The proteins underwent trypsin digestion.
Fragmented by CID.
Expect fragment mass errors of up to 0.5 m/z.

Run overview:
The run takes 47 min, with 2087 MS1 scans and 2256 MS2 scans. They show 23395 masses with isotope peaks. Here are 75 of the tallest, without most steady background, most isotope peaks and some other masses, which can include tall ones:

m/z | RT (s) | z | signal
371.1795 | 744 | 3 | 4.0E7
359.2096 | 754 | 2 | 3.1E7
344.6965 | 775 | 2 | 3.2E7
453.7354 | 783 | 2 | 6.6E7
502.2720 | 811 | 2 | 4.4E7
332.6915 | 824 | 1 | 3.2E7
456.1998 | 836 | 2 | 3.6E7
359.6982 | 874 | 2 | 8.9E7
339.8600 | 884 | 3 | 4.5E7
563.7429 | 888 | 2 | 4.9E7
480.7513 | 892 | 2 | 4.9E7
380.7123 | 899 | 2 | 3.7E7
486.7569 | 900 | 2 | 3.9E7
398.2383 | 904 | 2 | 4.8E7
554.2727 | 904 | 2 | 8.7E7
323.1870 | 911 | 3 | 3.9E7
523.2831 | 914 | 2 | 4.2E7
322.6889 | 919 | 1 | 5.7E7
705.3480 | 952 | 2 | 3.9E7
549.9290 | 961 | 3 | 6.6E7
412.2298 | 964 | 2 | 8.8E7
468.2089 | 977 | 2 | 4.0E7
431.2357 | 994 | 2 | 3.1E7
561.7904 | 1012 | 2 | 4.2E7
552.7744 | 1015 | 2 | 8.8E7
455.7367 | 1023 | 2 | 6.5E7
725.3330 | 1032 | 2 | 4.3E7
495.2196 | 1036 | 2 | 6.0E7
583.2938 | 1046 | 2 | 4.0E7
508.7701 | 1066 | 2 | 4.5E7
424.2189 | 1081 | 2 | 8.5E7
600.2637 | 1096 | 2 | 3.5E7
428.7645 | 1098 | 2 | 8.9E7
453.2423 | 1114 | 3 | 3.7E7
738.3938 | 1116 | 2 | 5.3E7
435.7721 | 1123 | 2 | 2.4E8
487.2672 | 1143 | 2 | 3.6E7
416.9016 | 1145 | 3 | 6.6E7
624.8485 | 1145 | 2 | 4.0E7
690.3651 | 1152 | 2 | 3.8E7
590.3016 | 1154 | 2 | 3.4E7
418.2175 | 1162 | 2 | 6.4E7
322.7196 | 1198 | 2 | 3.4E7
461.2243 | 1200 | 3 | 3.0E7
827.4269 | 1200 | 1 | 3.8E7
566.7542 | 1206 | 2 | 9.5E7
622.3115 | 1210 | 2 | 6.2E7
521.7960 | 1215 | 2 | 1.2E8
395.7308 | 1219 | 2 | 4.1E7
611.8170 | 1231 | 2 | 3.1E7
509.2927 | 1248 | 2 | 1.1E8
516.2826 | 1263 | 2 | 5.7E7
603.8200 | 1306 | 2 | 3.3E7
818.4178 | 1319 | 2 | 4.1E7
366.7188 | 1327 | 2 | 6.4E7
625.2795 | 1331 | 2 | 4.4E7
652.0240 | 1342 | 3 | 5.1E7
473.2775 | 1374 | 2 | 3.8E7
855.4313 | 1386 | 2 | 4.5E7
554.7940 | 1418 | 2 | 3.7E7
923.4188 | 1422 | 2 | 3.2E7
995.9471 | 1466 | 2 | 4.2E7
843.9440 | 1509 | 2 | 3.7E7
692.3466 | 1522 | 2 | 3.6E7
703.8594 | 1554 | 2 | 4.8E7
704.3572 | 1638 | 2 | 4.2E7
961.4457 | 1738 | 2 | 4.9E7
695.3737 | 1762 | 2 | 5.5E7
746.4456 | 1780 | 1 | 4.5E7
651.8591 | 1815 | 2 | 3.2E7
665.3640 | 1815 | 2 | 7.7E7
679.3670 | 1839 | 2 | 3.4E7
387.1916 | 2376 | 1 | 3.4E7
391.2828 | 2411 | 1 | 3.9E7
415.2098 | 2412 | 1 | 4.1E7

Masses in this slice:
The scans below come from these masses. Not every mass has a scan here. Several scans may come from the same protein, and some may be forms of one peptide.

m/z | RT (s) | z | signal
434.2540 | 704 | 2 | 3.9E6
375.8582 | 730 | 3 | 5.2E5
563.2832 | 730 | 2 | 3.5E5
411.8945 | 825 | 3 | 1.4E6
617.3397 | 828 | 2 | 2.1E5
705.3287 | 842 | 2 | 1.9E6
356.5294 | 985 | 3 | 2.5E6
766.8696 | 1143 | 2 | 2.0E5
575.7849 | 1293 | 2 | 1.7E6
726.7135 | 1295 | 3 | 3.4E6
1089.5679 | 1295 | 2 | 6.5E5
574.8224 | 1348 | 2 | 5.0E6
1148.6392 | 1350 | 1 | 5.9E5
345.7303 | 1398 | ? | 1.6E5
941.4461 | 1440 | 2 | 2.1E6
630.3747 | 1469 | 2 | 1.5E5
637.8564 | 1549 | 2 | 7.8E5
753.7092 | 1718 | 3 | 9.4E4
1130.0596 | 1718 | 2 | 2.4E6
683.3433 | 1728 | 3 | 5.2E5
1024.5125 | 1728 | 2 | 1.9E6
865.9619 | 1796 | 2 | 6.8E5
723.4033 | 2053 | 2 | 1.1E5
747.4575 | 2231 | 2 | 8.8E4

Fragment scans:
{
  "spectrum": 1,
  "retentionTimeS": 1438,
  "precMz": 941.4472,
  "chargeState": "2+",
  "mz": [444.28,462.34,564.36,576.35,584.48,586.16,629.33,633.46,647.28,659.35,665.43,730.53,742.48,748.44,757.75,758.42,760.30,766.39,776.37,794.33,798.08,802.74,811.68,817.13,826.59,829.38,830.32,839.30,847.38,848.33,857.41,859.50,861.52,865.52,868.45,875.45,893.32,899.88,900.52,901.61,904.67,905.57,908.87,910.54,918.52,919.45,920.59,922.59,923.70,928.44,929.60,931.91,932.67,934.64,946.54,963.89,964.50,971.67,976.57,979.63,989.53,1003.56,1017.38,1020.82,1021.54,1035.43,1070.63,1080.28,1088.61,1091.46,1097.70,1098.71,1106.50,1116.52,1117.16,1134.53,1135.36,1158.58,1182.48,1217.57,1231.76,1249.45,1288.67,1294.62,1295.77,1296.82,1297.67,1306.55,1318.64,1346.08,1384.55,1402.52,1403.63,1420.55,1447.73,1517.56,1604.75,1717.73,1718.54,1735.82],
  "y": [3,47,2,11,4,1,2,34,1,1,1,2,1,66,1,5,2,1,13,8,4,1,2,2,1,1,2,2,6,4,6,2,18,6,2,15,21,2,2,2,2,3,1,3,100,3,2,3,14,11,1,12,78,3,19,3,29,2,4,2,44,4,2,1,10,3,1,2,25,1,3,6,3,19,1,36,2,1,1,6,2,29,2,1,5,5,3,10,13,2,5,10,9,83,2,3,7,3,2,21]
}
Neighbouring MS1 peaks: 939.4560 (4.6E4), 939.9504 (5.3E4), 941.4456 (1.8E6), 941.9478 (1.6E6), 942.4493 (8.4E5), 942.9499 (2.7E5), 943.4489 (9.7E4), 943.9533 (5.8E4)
Candidates:
#1 VSTFETEVAGLDGNPSMK: 99%
Peak labels: y4-H2O (444.28), y4 (462.34), y5 (576.35), y6 (633.46), y7 (748.44), b7-H2O (776.37), b7 (794.33), y15^2 (798.08), y8 (861.52), a8 (865.52), b8-H2O (875.45), b8 (893.32), y9 (918.52), y9 iso1 (919.45), precursor-H2O^2 (932.67), b9-H2O (946.54), b9 (964.50), y10 (989.53), b10-H2O (1003.56), b10 (1021.54), y11 (1088.61), b11-H2O (1116.52), b11 (1134.53), b11 iso1 (1135.36), y12 (1217.57), b12 (1249.45), b13 (1306.55), y13 (1318.64), b14-H2O (1402.52), b14 (1420.55), y14 (1447.73), b15 (1517.56), b16 (1604.75), b17-H2O (1717.73), b17-H2O iso1 (1718.54), b17 (1735.82)

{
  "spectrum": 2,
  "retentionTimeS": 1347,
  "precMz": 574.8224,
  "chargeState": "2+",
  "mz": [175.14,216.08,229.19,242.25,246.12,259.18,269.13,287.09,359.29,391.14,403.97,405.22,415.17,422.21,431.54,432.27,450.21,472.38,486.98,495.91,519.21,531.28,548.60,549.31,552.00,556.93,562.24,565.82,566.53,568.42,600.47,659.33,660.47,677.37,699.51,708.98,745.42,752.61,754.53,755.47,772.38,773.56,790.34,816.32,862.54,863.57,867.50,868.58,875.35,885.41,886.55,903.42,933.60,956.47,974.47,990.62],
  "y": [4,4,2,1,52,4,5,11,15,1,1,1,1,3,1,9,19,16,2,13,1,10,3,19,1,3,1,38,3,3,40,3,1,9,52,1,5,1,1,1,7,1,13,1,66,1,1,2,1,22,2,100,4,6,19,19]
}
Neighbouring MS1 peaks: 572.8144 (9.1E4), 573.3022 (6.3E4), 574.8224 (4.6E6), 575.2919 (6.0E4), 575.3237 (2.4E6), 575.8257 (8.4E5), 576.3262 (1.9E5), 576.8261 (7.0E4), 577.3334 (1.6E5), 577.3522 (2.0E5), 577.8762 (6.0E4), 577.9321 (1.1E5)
Candidates:
#1 SAGAYVQILAR: 99%
Peak labels: y1 (175.14), b3 (216.08), y2 (246.12), a4 (259.18), b4-H2O (269.13), b4 (287.09), y3 (359.29), a5 (422.21), b5-H2O (432.27), b5 (450.21), y4 (472.38), y9^2 (495.91), b6-H2O (531.28), b6 (549.31), precursor-H2O^2 (565.82), y5 (600.47), b7-H2O (659.33), b7-H2O iso1 (660.47), b7 (677.37), y6 (699.51), b8-H2O (772.38), b8-H2O iso1 (773.56), b8 (790.34), y7 (862.54), y7 iso1 (863.57), b9-H2O (885.41), b9 (903.42), y8 (933.60), b10-H2O (956.47), b10 (974.47), y9 (990.62)

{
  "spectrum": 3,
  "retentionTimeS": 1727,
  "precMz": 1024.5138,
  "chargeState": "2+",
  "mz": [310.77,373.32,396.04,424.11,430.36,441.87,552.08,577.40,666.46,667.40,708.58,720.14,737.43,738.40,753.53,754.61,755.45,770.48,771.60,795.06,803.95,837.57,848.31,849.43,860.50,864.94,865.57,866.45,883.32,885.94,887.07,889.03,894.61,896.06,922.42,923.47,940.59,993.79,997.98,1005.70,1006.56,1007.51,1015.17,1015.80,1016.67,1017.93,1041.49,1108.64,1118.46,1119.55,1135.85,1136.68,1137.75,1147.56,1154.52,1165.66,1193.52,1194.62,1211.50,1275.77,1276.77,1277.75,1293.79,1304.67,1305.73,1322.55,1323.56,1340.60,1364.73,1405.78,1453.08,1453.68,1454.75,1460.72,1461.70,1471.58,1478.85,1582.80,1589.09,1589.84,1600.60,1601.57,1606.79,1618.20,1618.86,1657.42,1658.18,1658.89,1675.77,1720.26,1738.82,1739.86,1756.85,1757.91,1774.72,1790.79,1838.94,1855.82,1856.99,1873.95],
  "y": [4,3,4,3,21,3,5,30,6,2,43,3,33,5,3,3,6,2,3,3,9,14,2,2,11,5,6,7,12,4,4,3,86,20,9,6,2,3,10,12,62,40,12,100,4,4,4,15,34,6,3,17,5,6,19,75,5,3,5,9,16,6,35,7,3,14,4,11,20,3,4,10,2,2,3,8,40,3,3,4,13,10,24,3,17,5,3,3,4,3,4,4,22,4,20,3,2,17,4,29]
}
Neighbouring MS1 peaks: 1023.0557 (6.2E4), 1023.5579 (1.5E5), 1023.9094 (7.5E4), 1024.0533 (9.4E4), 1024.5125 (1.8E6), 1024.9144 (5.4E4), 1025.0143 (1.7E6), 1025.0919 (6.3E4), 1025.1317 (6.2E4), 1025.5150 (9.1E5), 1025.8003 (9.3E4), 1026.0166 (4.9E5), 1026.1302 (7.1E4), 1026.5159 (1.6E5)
Candidates:
#1 EQALQNAQGTLGEMFGVVR: 99%
Peak labels: y3 (373.32), y4 (430.36), y5 (577.40), b6-H2O (666.46), y6 (708.58), b7-H2O (737.43), b7 (755.45), y15^2 (803.95), y7 (837.57), y16^2 (860.50), b8-H2O (865.57), b8-NH3 (866.45), b8 (883.32), y8 (894.61), y17^2 (896.06), b9-H2O (922.42), b9 (940.59), precursor-H2O^2 (1015.80), b10 (1041.49), y10 (1108.64), b11-H2O (1136.68), y11-H2O (1147.56), b11 (1154.52), y11 (1165.66), b12-H2O (1193.52), b12 (1211.50), y12-H2O (1275.77), y12-NH3 (1276.77), y12-NH3 iso1 (1277.75), y12 (1293.79), b13-H2O (1322.55), b13 (1340.60), y13 (1364.73), b14-H2O (1453.68), y14-H2O (1460.72), y14-NH3 (1461.70), b14 (1471.58), y14 (1478.85), y15-NH3 (1589.84), b15-H2O (1600.60), b15-H2O iso1 (1601.57), y15 (1606.79), b15 (1618.86), b16-NH3 (1658.89), b16 (1675.77), b17-H2O (1756.85), b17 (1774.72), b18-H2O (1855.82), b18 (1873.95)

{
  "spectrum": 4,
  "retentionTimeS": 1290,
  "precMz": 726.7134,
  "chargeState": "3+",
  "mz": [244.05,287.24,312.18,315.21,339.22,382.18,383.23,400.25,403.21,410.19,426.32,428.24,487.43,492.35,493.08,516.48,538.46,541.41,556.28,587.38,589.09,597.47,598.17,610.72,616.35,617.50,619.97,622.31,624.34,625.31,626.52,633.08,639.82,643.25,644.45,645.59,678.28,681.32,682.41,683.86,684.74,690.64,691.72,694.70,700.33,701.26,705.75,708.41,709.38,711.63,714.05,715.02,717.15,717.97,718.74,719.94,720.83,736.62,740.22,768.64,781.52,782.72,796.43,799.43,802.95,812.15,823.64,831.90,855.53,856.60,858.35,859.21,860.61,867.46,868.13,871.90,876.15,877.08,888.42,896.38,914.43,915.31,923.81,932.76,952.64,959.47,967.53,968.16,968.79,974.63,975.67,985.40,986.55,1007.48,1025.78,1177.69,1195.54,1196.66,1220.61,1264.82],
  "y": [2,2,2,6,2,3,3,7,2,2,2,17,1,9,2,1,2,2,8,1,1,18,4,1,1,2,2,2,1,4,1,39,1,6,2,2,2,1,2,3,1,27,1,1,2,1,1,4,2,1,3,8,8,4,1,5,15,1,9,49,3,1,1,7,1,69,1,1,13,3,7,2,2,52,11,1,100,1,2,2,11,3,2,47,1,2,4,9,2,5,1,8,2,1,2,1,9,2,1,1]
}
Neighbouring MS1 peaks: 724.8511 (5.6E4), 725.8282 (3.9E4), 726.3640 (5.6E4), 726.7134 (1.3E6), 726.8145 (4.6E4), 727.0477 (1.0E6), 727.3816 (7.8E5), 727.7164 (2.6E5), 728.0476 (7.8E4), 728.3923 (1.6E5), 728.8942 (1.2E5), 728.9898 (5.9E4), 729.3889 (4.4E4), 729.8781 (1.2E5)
Candidates:
#1 AGDAIQSGVDAPIKPGNALPMR: 99%
Peak labels: b3 (244.05), b4 (315.21), b5-H2O (410.19), b5 (428.24), y9^2 (492.35), b6 (556.28), y11^2 (597.47), b7-H2O (625.31), y12^2 (633.08), b7 (643.25), b7 iso1 (644.45), y13^2 (690.64), b8 (700.33), precursor-H2O^3 (720.83), y14^2 (740.22), y15^2 (768.64), b9 (799.43), y16^2 (812.15), y8 (855.53), y8 iso1 (856.60), y17^2 (876.15), b10 (914.43), b10 iso1 (915.31), y18^2 (932.76), y19^2 (968.16), b11 (985.40), b11 iso1 (986.55), y20^2 (1025.78), b13 (1195.54), b13 iso1 (1196.66)

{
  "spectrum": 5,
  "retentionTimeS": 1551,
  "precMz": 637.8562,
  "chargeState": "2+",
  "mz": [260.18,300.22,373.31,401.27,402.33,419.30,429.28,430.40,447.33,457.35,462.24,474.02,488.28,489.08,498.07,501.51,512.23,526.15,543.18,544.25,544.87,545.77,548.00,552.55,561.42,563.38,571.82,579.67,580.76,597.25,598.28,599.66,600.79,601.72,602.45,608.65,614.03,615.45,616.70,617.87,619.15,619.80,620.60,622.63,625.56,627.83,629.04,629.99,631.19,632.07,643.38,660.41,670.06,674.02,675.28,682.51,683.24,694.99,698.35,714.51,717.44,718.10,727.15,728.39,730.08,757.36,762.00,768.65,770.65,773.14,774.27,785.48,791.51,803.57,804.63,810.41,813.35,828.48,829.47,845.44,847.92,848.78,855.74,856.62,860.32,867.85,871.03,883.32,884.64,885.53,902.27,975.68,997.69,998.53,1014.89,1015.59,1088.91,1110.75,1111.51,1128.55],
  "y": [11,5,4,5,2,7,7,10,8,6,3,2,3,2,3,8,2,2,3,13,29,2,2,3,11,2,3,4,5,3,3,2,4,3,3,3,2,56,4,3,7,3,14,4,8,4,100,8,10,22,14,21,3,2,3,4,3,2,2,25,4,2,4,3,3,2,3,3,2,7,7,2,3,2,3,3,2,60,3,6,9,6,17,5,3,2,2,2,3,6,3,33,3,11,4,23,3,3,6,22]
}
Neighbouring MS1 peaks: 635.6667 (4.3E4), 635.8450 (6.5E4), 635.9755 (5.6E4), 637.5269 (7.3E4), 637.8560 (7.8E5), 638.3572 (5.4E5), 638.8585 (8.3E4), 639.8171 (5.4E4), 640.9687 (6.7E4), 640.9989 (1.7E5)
Candidates:
#1 ADLFNVNAGIIK: 99%
Peak labels: y2 (260.18), b3 (300.22), y3 (373.31), a4 (419.30), b4-H2O (429.28), y4 (430.40), b4 (447.33), y5 (501.51), b5-NH3 (544.25), y10^2 (544.87), b5 (561.42), y6 (615.45), precursor-H2O^2 (629.04), b6-NH3 (643.38), b6 (660.41), y7 (714.51), y8 (828.48), y8 iso1 (829.47), b8 (845.44), b9-NH3 (885.53), y9 (975.68), b10-NH3 (998.53), b10 (1015.59), b11-H2O (1110.75), b11 (1128.55)

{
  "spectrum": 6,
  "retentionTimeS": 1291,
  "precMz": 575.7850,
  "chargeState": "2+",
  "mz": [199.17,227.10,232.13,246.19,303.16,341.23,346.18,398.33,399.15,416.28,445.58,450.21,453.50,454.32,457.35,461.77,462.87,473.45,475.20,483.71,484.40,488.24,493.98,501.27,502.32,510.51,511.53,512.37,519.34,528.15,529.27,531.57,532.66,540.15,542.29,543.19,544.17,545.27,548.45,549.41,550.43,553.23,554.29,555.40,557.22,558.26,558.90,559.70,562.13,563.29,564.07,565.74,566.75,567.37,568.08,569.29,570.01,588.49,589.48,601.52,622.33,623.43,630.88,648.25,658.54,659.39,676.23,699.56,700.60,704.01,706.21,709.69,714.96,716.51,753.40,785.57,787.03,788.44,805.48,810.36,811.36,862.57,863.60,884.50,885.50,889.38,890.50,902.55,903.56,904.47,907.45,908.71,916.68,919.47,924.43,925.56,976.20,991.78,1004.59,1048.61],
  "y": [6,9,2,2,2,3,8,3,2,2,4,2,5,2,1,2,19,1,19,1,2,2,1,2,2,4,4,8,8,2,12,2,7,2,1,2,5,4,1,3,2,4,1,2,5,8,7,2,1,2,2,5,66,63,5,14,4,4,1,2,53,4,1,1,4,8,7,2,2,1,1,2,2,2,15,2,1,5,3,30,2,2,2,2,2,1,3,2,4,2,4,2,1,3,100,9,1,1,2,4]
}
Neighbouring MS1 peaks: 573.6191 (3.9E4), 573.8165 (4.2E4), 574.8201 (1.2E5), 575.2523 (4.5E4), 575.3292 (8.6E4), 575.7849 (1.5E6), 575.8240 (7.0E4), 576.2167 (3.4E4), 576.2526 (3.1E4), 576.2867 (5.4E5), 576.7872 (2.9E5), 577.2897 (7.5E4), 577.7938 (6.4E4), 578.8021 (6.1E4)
Candidates:
#1 ILNGMFENGR: 99%
Peak labels: a2 (199.17), b2 (227.10), y2 (232.13), b3 (341.23), y3 (346.18), b4 (398.33), y8^2 (462.87), y4 (475.20), a5 (501.27), y9^2 (519.34), b5 (529.27), precursor-H2O^2 (566.75), y5 (622.33), y5 iso1 (623.43), b6-NH3 (659.39), y6 (753.40), b7-NH3 (788.44), b7 (805.48), y7 (810.36), y7 iso1 (811.36), y8-NH3 (907.45), b8 (919.47), y8 (924.43), y8 iso1 (925.56)

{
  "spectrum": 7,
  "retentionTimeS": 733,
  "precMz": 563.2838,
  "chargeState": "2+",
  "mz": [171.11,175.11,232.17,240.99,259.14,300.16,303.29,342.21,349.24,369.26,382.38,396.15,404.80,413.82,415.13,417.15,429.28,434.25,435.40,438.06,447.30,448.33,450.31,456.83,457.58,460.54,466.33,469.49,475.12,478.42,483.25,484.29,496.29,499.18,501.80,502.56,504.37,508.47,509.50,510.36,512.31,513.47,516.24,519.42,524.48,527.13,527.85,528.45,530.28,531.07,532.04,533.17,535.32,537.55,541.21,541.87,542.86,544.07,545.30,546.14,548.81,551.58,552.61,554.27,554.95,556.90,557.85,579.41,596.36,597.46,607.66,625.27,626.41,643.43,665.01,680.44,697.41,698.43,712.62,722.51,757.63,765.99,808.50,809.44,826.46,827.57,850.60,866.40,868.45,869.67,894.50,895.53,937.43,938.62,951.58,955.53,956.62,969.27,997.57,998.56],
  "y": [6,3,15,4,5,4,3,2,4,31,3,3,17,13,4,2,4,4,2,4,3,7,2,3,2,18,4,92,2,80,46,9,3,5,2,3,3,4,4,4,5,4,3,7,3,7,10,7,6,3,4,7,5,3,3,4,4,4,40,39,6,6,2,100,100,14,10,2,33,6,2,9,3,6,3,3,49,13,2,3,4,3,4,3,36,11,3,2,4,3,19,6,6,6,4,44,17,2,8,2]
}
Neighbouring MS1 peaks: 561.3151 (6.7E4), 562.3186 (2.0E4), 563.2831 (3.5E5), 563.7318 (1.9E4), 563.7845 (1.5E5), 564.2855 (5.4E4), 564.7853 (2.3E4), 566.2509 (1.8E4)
Candidates:
#1 AVEETLNHGR: 99%
Peak labels: b2 (171.11), y1 (175.11), y2 (232.17), b3 (300.16), y3 (369.26), y7-H2O^2 (404.80), y7^2 (413.82), b4 (429.28), y8^2 (478.42), y4 (483.25), y4 iso1 (484.29), b5-H2O (512.31), y9^2 (527.85), b5 (530.28), precursor-H2O^2 (554.27), y5 (596.36), y5 iso1 (597.46), b6-H2O (625.27), b6-H2O iso1 (626.41), b6 (643.43), y6 (697.41), y6 iso1 (698.43), y7-H2O (808.50), y7 (826.46), y7 iso1 (827.57), b8 (894.50), b8 iso1 (895.53), b9 (951.58), y8 (955.53), y8 iso1 (956.62)

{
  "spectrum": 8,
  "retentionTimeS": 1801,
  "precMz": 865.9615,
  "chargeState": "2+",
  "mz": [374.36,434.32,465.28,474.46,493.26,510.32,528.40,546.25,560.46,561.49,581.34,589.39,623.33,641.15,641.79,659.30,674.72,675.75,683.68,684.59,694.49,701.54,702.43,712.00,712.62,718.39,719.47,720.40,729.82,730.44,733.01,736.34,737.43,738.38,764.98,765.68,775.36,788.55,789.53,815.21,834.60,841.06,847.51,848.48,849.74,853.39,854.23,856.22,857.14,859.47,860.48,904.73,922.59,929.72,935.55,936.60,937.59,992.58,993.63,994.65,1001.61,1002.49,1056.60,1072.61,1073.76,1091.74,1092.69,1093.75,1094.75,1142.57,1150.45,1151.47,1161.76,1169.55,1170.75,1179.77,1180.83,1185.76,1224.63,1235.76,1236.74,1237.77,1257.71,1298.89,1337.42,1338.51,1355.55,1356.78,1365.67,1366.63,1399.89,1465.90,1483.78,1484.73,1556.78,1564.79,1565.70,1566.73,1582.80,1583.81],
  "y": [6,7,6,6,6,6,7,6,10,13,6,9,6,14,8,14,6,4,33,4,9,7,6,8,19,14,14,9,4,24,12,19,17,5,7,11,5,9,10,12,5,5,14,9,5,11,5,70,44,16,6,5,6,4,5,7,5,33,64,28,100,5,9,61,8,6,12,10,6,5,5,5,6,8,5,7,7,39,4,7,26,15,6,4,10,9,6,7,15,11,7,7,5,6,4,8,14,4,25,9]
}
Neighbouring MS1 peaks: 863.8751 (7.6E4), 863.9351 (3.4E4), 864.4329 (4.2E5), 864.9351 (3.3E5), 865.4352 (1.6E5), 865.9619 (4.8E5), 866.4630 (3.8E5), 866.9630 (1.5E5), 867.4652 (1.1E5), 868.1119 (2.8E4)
Candidates:
#1 MTVTLIAPIAMDEGLR: 99%
Peak labels: y4 (474.46), b5-H2O (528.40), b5 (546.25), y5 (589.39), b6 (659.30), b7-H2O (712.62), b7 (730.44), b9-H2O (922.59), b10-H2O (993.63), b10-H2O iso1 (994.65), y9 (1001.61), y9 iso1 (1002.49), y10 (1072.61), y10 iso1 (1073.76), b11 (1142.57), y11 (1185.76), b12 (1257.71), y12 (1298.89), y13 (1399.89), b15 (1556.78)

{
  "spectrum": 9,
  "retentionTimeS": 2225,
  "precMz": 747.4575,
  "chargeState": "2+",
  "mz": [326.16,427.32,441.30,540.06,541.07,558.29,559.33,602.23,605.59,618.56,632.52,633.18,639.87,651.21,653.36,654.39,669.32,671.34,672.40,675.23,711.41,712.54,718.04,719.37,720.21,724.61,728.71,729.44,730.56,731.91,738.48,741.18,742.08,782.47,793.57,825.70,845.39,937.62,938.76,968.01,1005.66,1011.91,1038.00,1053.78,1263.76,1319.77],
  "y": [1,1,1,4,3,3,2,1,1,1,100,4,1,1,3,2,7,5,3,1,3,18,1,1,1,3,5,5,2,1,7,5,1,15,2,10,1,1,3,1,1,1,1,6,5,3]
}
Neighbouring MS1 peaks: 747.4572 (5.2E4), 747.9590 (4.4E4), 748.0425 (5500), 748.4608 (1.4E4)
Candidates:
#1 VMPLDILPTLLLR: 99%
Peak labels: y11^2 (632.52), b6 (669.32), y6 (712.54), precursor-H2O^2 (738.48), b7 (782.47), y7 (825.70), y8 (938.76), y9 (1053.78), y11 (1263.76), b12 (1319.77)

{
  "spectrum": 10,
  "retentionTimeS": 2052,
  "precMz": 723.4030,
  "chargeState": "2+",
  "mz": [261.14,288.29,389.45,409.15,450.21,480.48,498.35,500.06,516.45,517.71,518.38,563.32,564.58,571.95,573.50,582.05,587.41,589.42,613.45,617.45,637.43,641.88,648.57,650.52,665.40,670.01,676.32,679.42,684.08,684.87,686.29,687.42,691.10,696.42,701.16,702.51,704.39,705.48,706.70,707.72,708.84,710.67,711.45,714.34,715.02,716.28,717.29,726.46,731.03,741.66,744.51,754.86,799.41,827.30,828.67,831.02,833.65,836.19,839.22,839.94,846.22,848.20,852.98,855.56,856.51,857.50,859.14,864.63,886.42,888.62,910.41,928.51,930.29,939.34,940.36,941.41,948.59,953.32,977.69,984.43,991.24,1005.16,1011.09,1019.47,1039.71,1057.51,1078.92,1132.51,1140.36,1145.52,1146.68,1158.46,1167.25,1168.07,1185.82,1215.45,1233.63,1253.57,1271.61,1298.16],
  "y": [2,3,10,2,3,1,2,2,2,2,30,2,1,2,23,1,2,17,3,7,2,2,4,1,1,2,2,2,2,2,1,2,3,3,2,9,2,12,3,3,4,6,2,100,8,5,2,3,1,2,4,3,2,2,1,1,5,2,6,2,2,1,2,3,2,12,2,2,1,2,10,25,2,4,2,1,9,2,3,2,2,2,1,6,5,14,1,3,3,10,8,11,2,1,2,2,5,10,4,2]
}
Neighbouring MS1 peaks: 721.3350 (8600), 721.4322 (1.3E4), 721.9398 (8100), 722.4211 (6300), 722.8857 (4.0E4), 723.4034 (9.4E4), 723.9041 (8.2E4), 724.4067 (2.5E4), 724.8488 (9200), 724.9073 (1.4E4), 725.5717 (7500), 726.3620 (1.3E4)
Candidates:
#1 VLTLADMLAETIR: 99%
Peak labels: y2 (288.29), y3 (389.45), y4 (518.38), y5 (589.42), b6 (613.45), y11^2 (617.45), y6 (702.51), precursor-H2O^2 (714.34), b7-H2O (726.46), b7 (744.51), y7 (833.65), b8 (857.50), b9-H2O (910.41), b9 (928.51), y8 (948.59), y9 (1019.47), b10-H2O (1039.71), b10 (1057.51), y10 (1132.51), b11 (1158.46), y11 (1233.63), b12-H2O (1253.57), b12 (1271.61)

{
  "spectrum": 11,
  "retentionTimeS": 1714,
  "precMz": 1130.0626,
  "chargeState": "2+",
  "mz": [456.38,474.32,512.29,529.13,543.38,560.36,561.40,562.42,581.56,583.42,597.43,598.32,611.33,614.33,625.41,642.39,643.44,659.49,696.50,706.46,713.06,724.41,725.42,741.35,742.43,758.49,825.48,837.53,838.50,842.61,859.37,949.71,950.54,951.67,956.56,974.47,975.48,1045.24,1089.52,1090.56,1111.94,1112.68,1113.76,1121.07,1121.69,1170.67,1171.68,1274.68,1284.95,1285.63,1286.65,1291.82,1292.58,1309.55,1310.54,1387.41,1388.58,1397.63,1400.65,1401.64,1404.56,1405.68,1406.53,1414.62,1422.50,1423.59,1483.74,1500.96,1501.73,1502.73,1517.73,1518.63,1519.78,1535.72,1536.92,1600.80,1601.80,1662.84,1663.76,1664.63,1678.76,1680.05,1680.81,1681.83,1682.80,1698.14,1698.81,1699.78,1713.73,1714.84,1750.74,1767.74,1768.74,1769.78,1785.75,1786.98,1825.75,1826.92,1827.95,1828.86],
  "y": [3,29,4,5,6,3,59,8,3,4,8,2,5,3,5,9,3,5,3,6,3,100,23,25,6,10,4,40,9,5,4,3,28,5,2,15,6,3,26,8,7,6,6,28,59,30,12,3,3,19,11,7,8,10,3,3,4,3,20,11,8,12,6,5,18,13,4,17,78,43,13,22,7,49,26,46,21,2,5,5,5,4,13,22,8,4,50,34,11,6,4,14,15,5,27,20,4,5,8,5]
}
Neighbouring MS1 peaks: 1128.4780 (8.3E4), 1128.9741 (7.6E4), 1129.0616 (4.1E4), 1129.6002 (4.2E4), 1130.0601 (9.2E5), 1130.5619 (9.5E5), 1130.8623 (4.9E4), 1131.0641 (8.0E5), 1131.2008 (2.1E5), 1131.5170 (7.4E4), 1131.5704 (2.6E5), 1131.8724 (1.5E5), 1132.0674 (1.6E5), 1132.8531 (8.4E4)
Candidates:
#1 IGNFNLVTDDGYLIYSPETK: 99%
Peak labels: y4 (474.32), y5-H2O (543.38), y5 (561.40), y5 iso1 (562.42), b6-NH3 (642.39), b6 (659.49), y6-H2O (706.46), y6 (724.41), y6 iso1 (725.42), b7-NH3 (741.35), b7-NH3 iso1 (742.43), b7 (758.49), y7 (837.53), y7 iso1 (838.50), b8 (859.37), y8 (950.54), y8 iso1 (951.67), b9-H2O (956.56), b9 (974.47), b9 iso1 (975.48), b10 (1089.52), b10 iso1 (1090.56), precursor-H2O^2 (1121.07), y10 (1170.67), y10 iso1 (1171.68), y11 (1285.63), y11 iso1 (1286.65), b12-NH3 (1292.58), b12 (1309.55), b12 iso1 (1310.54), y12 (1400.65), y12 iso1 (1401.64), b13-NH3 (1405.68), b13-NH3 iso1 (1406.53), y13-H2O (1483.74), y13 (1501.73), y13 iso1 (1502.73), b14-H2O (1517.73), b14 (1535.72), y14 (1600.80), y14 iso1 (1601.80), b15-H2O (1680.81), b15-NH3 (1681.83), b15-NH3 iso1 (1682.80), b15 (1698.81), b15 iso1 (1699.78), b16 (1785.75), y16 (1827.95), y16 iso1 (1828.86)

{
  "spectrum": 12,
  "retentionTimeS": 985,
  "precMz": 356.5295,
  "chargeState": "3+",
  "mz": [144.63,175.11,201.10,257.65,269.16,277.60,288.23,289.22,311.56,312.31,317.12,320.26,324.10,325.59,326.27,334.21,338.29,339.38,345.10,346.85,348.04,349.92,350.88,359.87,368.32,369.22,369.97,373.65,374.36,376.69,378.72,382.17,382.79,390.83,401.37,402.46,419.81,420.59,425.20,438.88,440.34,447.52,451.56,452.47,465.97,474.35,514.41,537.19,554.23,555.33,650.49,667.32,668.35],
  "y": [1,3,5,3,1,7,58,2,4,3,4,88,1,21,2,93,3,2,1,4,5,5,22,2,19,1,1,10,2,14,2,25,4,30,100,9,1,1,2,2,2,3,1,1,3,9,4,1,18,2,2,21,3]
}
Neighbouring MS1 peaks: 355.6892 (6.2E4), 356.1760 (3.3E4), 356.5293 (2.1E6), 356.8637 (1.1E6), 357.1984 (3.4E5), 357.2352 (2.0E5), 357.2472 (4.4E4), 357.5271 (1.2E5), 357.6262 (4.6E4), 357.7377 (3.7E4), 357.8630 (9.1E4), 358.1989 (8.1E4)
Candidates:
#1 SLSYSEILR: 80%
#2 anything else: 20%
Peak labels: y1 (175.11), b2 (201.10), y2 (288.23), b6^2 (334.21), precursor-H2O^3 (350.88), b7^2 or y6^2 (390.83), y3 (401.37), y3 iso1 (402.46), b6 (667.32), b6 iso1 (668.35)

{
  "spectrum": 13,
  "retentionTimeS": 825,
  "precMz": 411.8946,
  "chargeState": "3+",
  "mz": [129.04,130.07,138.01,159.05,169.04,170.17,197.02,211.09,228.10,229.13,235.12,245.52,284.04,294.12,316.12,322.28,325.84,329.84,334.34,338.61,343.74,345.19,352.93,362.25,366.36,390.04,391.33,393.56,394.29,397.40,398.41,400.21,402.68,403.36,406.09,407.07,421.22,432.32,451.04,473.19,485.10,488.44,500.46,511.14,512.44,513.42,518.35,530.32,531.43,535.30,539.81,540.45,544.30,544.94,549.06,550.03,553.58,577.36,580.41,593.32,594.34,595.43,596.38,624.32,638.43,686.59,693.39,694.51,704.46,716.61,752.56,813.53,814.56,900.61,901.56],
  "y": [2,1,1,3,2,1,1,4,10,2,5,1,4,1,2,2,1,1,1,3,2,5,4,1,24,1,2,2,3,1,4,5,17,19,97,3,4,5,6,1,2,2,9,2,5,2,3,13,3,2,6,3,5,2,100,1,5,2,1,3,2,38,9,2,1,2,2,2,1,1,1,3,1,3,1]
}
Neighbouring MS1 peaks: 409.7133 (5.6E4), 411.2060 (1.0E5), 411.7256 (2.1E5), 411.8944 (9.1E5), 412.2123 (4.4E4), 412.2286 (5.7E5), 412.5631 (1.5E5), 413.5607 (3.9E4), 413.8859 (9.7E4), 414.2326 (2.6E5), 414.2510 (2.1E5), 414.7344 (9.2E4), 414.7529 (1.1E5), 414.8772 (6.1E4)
Candidates:
#1 HPVSPWGKPTK: 99%
Peak labels: W immonium (159.05), b2 (235.12), b3-H2O (316.12), y3 (345.19), b6^2 (352.93), y10^3 (366.36), b4-H2O (403.36), precursor-H2O^3 (406.09), b4 (421.22), y8^2 (451.04), y9^2 (500.46), b5 (518.35), y5 (530.32), y5 iso1 (531.43), b10^2 (544.30), y10^2 (549.06), y7 (813.53), y7 iso1 (814.56), y8 (900.61), y8 iso1 (901.56)

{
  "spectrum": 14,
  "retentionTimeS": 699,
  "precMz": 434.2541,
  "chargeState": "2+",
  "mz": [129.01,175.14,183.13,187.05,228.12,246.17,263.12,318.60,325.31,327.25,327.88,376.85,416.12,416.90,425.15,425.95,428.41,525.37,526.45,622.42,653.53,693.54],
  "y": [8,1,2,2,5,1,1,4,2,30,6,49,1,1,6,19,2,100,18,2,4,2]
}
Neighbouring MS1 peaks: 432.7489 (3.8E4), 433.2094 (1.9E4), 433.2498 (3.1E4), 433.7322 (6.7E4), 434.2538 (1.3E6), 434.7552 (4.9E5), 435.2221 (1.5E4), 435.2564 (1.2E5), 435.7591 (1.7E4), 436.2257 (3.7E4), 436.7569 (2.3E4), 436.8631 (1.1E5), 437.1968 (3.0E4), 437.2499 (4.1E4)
Candidates:
#1 QPVSLPAR: 35%
#2 KPGPLEAR: 20%
#3 PKEAPVAR: 5%
#4 anything else: 40%
Peak labels, taking the likeliest candidate: y1 (175.14), y2-H2O (228.12), y2 (246.17), b5 (525.37), b5 iso1 (526.45), b6 (622.42)

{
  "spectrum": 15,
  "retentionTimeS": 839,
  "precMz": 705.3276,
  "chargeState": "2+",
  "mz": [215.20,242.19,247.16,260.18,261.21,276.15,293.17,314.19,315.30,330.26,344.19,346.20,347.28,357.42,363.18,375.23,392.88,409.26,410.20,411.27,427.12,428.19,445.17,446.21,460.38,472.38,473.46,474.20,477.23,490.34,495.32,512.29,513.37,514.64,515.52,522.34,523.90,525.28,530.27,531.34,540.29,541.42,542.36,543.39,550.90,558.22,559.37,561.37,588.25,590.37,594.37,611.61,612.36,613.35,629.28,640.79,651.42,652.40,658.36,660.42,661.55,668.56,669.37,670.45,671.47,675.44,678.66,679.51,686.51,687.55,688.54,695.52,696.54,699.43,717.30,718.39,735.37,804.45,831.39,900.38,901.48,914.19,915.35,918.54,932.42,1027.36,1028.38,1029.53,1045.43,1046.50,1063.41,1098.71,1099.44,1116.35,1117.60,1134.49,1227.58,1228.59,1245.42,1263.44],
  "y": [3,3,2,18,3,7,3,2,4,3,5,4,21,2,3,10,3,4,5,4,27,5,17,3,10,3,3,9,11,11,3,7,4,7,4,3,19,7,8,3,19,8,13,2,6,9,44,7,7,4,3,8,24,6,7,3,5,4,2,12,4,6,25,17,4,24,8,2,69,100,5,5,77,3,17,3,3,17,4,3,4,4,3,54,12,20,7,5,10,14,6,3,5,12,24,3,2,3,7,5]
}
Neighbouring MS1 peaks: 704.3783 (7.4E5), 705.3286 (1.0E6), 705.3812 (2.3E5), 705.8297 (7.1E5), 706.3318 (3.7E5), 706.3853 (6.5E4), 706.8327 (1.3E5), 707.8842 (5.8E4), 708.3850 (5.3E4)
Candidates:
#1 EYAQNENTLAEK: 99%
Peak labels: b2 (293.17), y3-NH3 (330.26), b3-H2O (346.20), y3 (347.28), y4 (460.38), b4-H2O (474.20), y9^2 (523.90), y10^2 (559.37), y5 (561.37), b5-H2O (588.25), y6-NH3 (658.36), y6 (675.44), precursor-H2O^2 (696.54), b6-H2O (717.30), b6 (735.37), y7 (804.45), b7-H2O (831.39), y8-NH3 (901.48), y8 (918.54), b8-H2O (932.42), b9-H2O (1045.43), y9 or b9-NH3 (1046.50), y10 (1117.60), b10 (1134.49)

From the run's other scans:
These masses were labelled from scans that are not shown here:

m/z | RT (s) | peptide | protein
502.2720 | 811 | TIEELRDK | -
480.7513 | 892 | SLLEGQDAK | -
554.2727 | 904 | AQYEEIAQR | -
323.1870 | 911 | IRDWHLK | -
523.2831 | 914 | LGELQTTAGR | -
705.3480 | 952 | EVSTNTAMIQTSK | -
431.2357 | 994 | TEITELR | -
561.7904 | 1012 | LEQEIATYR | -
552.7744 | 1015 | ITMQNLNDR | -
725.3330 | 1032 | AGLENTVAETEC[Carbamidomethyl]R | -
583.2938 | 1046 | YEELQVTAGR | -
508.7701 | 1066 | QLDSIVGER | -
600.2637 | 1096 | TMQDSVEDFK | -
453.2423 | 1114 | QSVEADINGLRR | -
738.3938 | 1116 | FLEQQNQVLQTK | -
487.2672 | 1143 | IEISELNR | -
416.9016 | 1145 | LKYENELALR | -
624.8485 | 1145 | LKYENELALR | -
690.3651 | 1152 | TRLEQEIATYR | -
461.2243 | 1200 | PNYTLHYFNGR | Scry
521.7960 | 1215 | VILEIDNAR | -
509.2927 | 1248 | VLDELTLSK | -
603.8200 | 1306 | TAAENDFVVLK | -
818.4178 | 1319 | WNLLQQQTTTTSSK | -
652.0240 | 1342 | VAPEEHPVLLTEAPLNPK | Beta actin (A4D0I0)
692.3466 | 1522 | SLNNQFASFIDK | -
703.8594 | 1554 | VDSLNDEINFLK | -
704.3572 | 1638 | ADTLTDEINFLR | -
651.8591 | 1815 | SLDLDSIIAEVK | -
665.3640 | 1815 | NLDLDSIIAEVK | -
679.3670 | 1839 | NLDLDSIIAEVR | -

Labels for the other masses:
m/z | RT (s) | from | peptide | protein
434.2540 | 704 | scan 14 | QPVSLPAR (only a guess) | -
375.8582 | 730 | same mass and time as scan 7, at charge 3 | AVEETLNHGR | -
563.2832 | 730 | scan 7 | AVEETLNHGR | -
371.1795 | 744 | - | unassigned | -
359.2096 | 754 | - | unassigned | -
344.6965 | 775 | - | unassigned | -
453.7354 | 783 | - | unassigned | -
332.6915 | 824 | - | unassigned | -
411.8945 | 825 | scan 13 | HPVSPWGKPTK | -
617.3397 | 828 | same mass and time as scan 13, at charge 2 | HPVSPWGKPTK | -
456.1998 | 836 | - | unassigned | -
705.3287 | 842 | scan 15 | EYAQNENTLAEK | -
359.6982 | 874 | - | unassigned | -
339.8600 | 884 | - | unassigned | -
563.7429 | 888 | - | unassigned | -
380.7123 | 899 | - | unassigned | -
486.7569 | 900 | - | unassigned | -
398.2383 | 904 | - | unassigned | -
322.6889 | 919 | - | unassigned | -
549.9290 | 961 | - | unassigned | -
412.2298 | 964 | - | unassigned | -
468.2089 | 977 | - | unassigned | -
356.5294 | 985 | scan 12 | SLSYSEILR (uncertain) | -
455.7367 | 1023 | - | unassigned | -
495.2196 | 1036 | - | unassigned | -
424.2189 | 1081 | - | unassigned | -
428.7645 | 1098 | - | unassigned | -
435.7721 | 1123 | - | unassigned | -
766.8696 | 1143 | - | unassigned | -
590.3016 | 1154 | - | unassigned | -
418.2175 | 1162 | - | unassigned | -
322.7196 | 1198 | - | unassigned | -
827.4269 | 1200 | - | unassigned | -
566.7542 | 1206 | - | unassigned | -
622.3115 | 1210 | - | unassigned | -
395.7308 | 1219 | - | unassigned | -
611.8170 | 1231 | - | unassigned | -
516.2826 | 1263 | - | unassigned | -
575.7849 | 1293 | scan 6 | ILNGMFENGR | -
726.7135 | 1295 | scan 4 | AGDAIQSGVDAPIKPGNALPMR | -
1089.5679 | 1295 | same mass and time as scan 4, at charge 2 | AGDAIQSGVDAPIKPGNALPMR | -
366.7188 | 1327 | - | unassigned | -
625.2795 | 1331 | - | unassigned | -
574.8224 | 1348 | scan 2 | SAGAYVQILAR | -
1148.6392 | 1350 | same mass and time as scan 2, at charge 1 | SAGAYVQILAR | -
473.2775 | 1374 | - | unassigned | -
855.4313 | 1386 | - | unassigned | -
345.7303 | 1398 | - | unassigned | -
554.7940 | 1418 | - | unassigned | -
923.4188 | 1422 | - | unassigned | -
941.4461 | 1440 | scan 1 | VSTFETEVAGLDGNPSMK | -
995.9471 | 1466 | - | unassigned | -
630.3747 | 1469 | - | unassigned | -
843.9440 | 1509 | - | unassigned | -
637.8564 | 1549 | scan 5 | ADLFNVNAGIIK | -
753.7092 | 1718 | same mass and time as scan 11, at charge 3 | IGNFNLVTDDGYLIYSPETK | -
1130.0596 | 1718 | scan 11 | IGNFNLVTDDGYLIYSPETK | -
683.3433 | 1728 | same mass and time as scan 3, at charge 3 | EQALQNAQGTLGEMFGVVR | -
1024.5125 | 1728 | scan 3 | EQALQNAQGTLGEMFGVVR | -
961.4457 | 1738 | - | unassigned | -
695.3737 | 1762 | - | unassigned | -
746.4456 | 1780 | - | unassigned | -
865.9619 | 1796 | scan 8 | MTVTLIAPIAMDEGLR | -
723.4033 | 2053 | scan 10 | VLTLADMLAETIR | -
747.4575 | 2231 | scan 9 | VMPLDILPTLLLR | -
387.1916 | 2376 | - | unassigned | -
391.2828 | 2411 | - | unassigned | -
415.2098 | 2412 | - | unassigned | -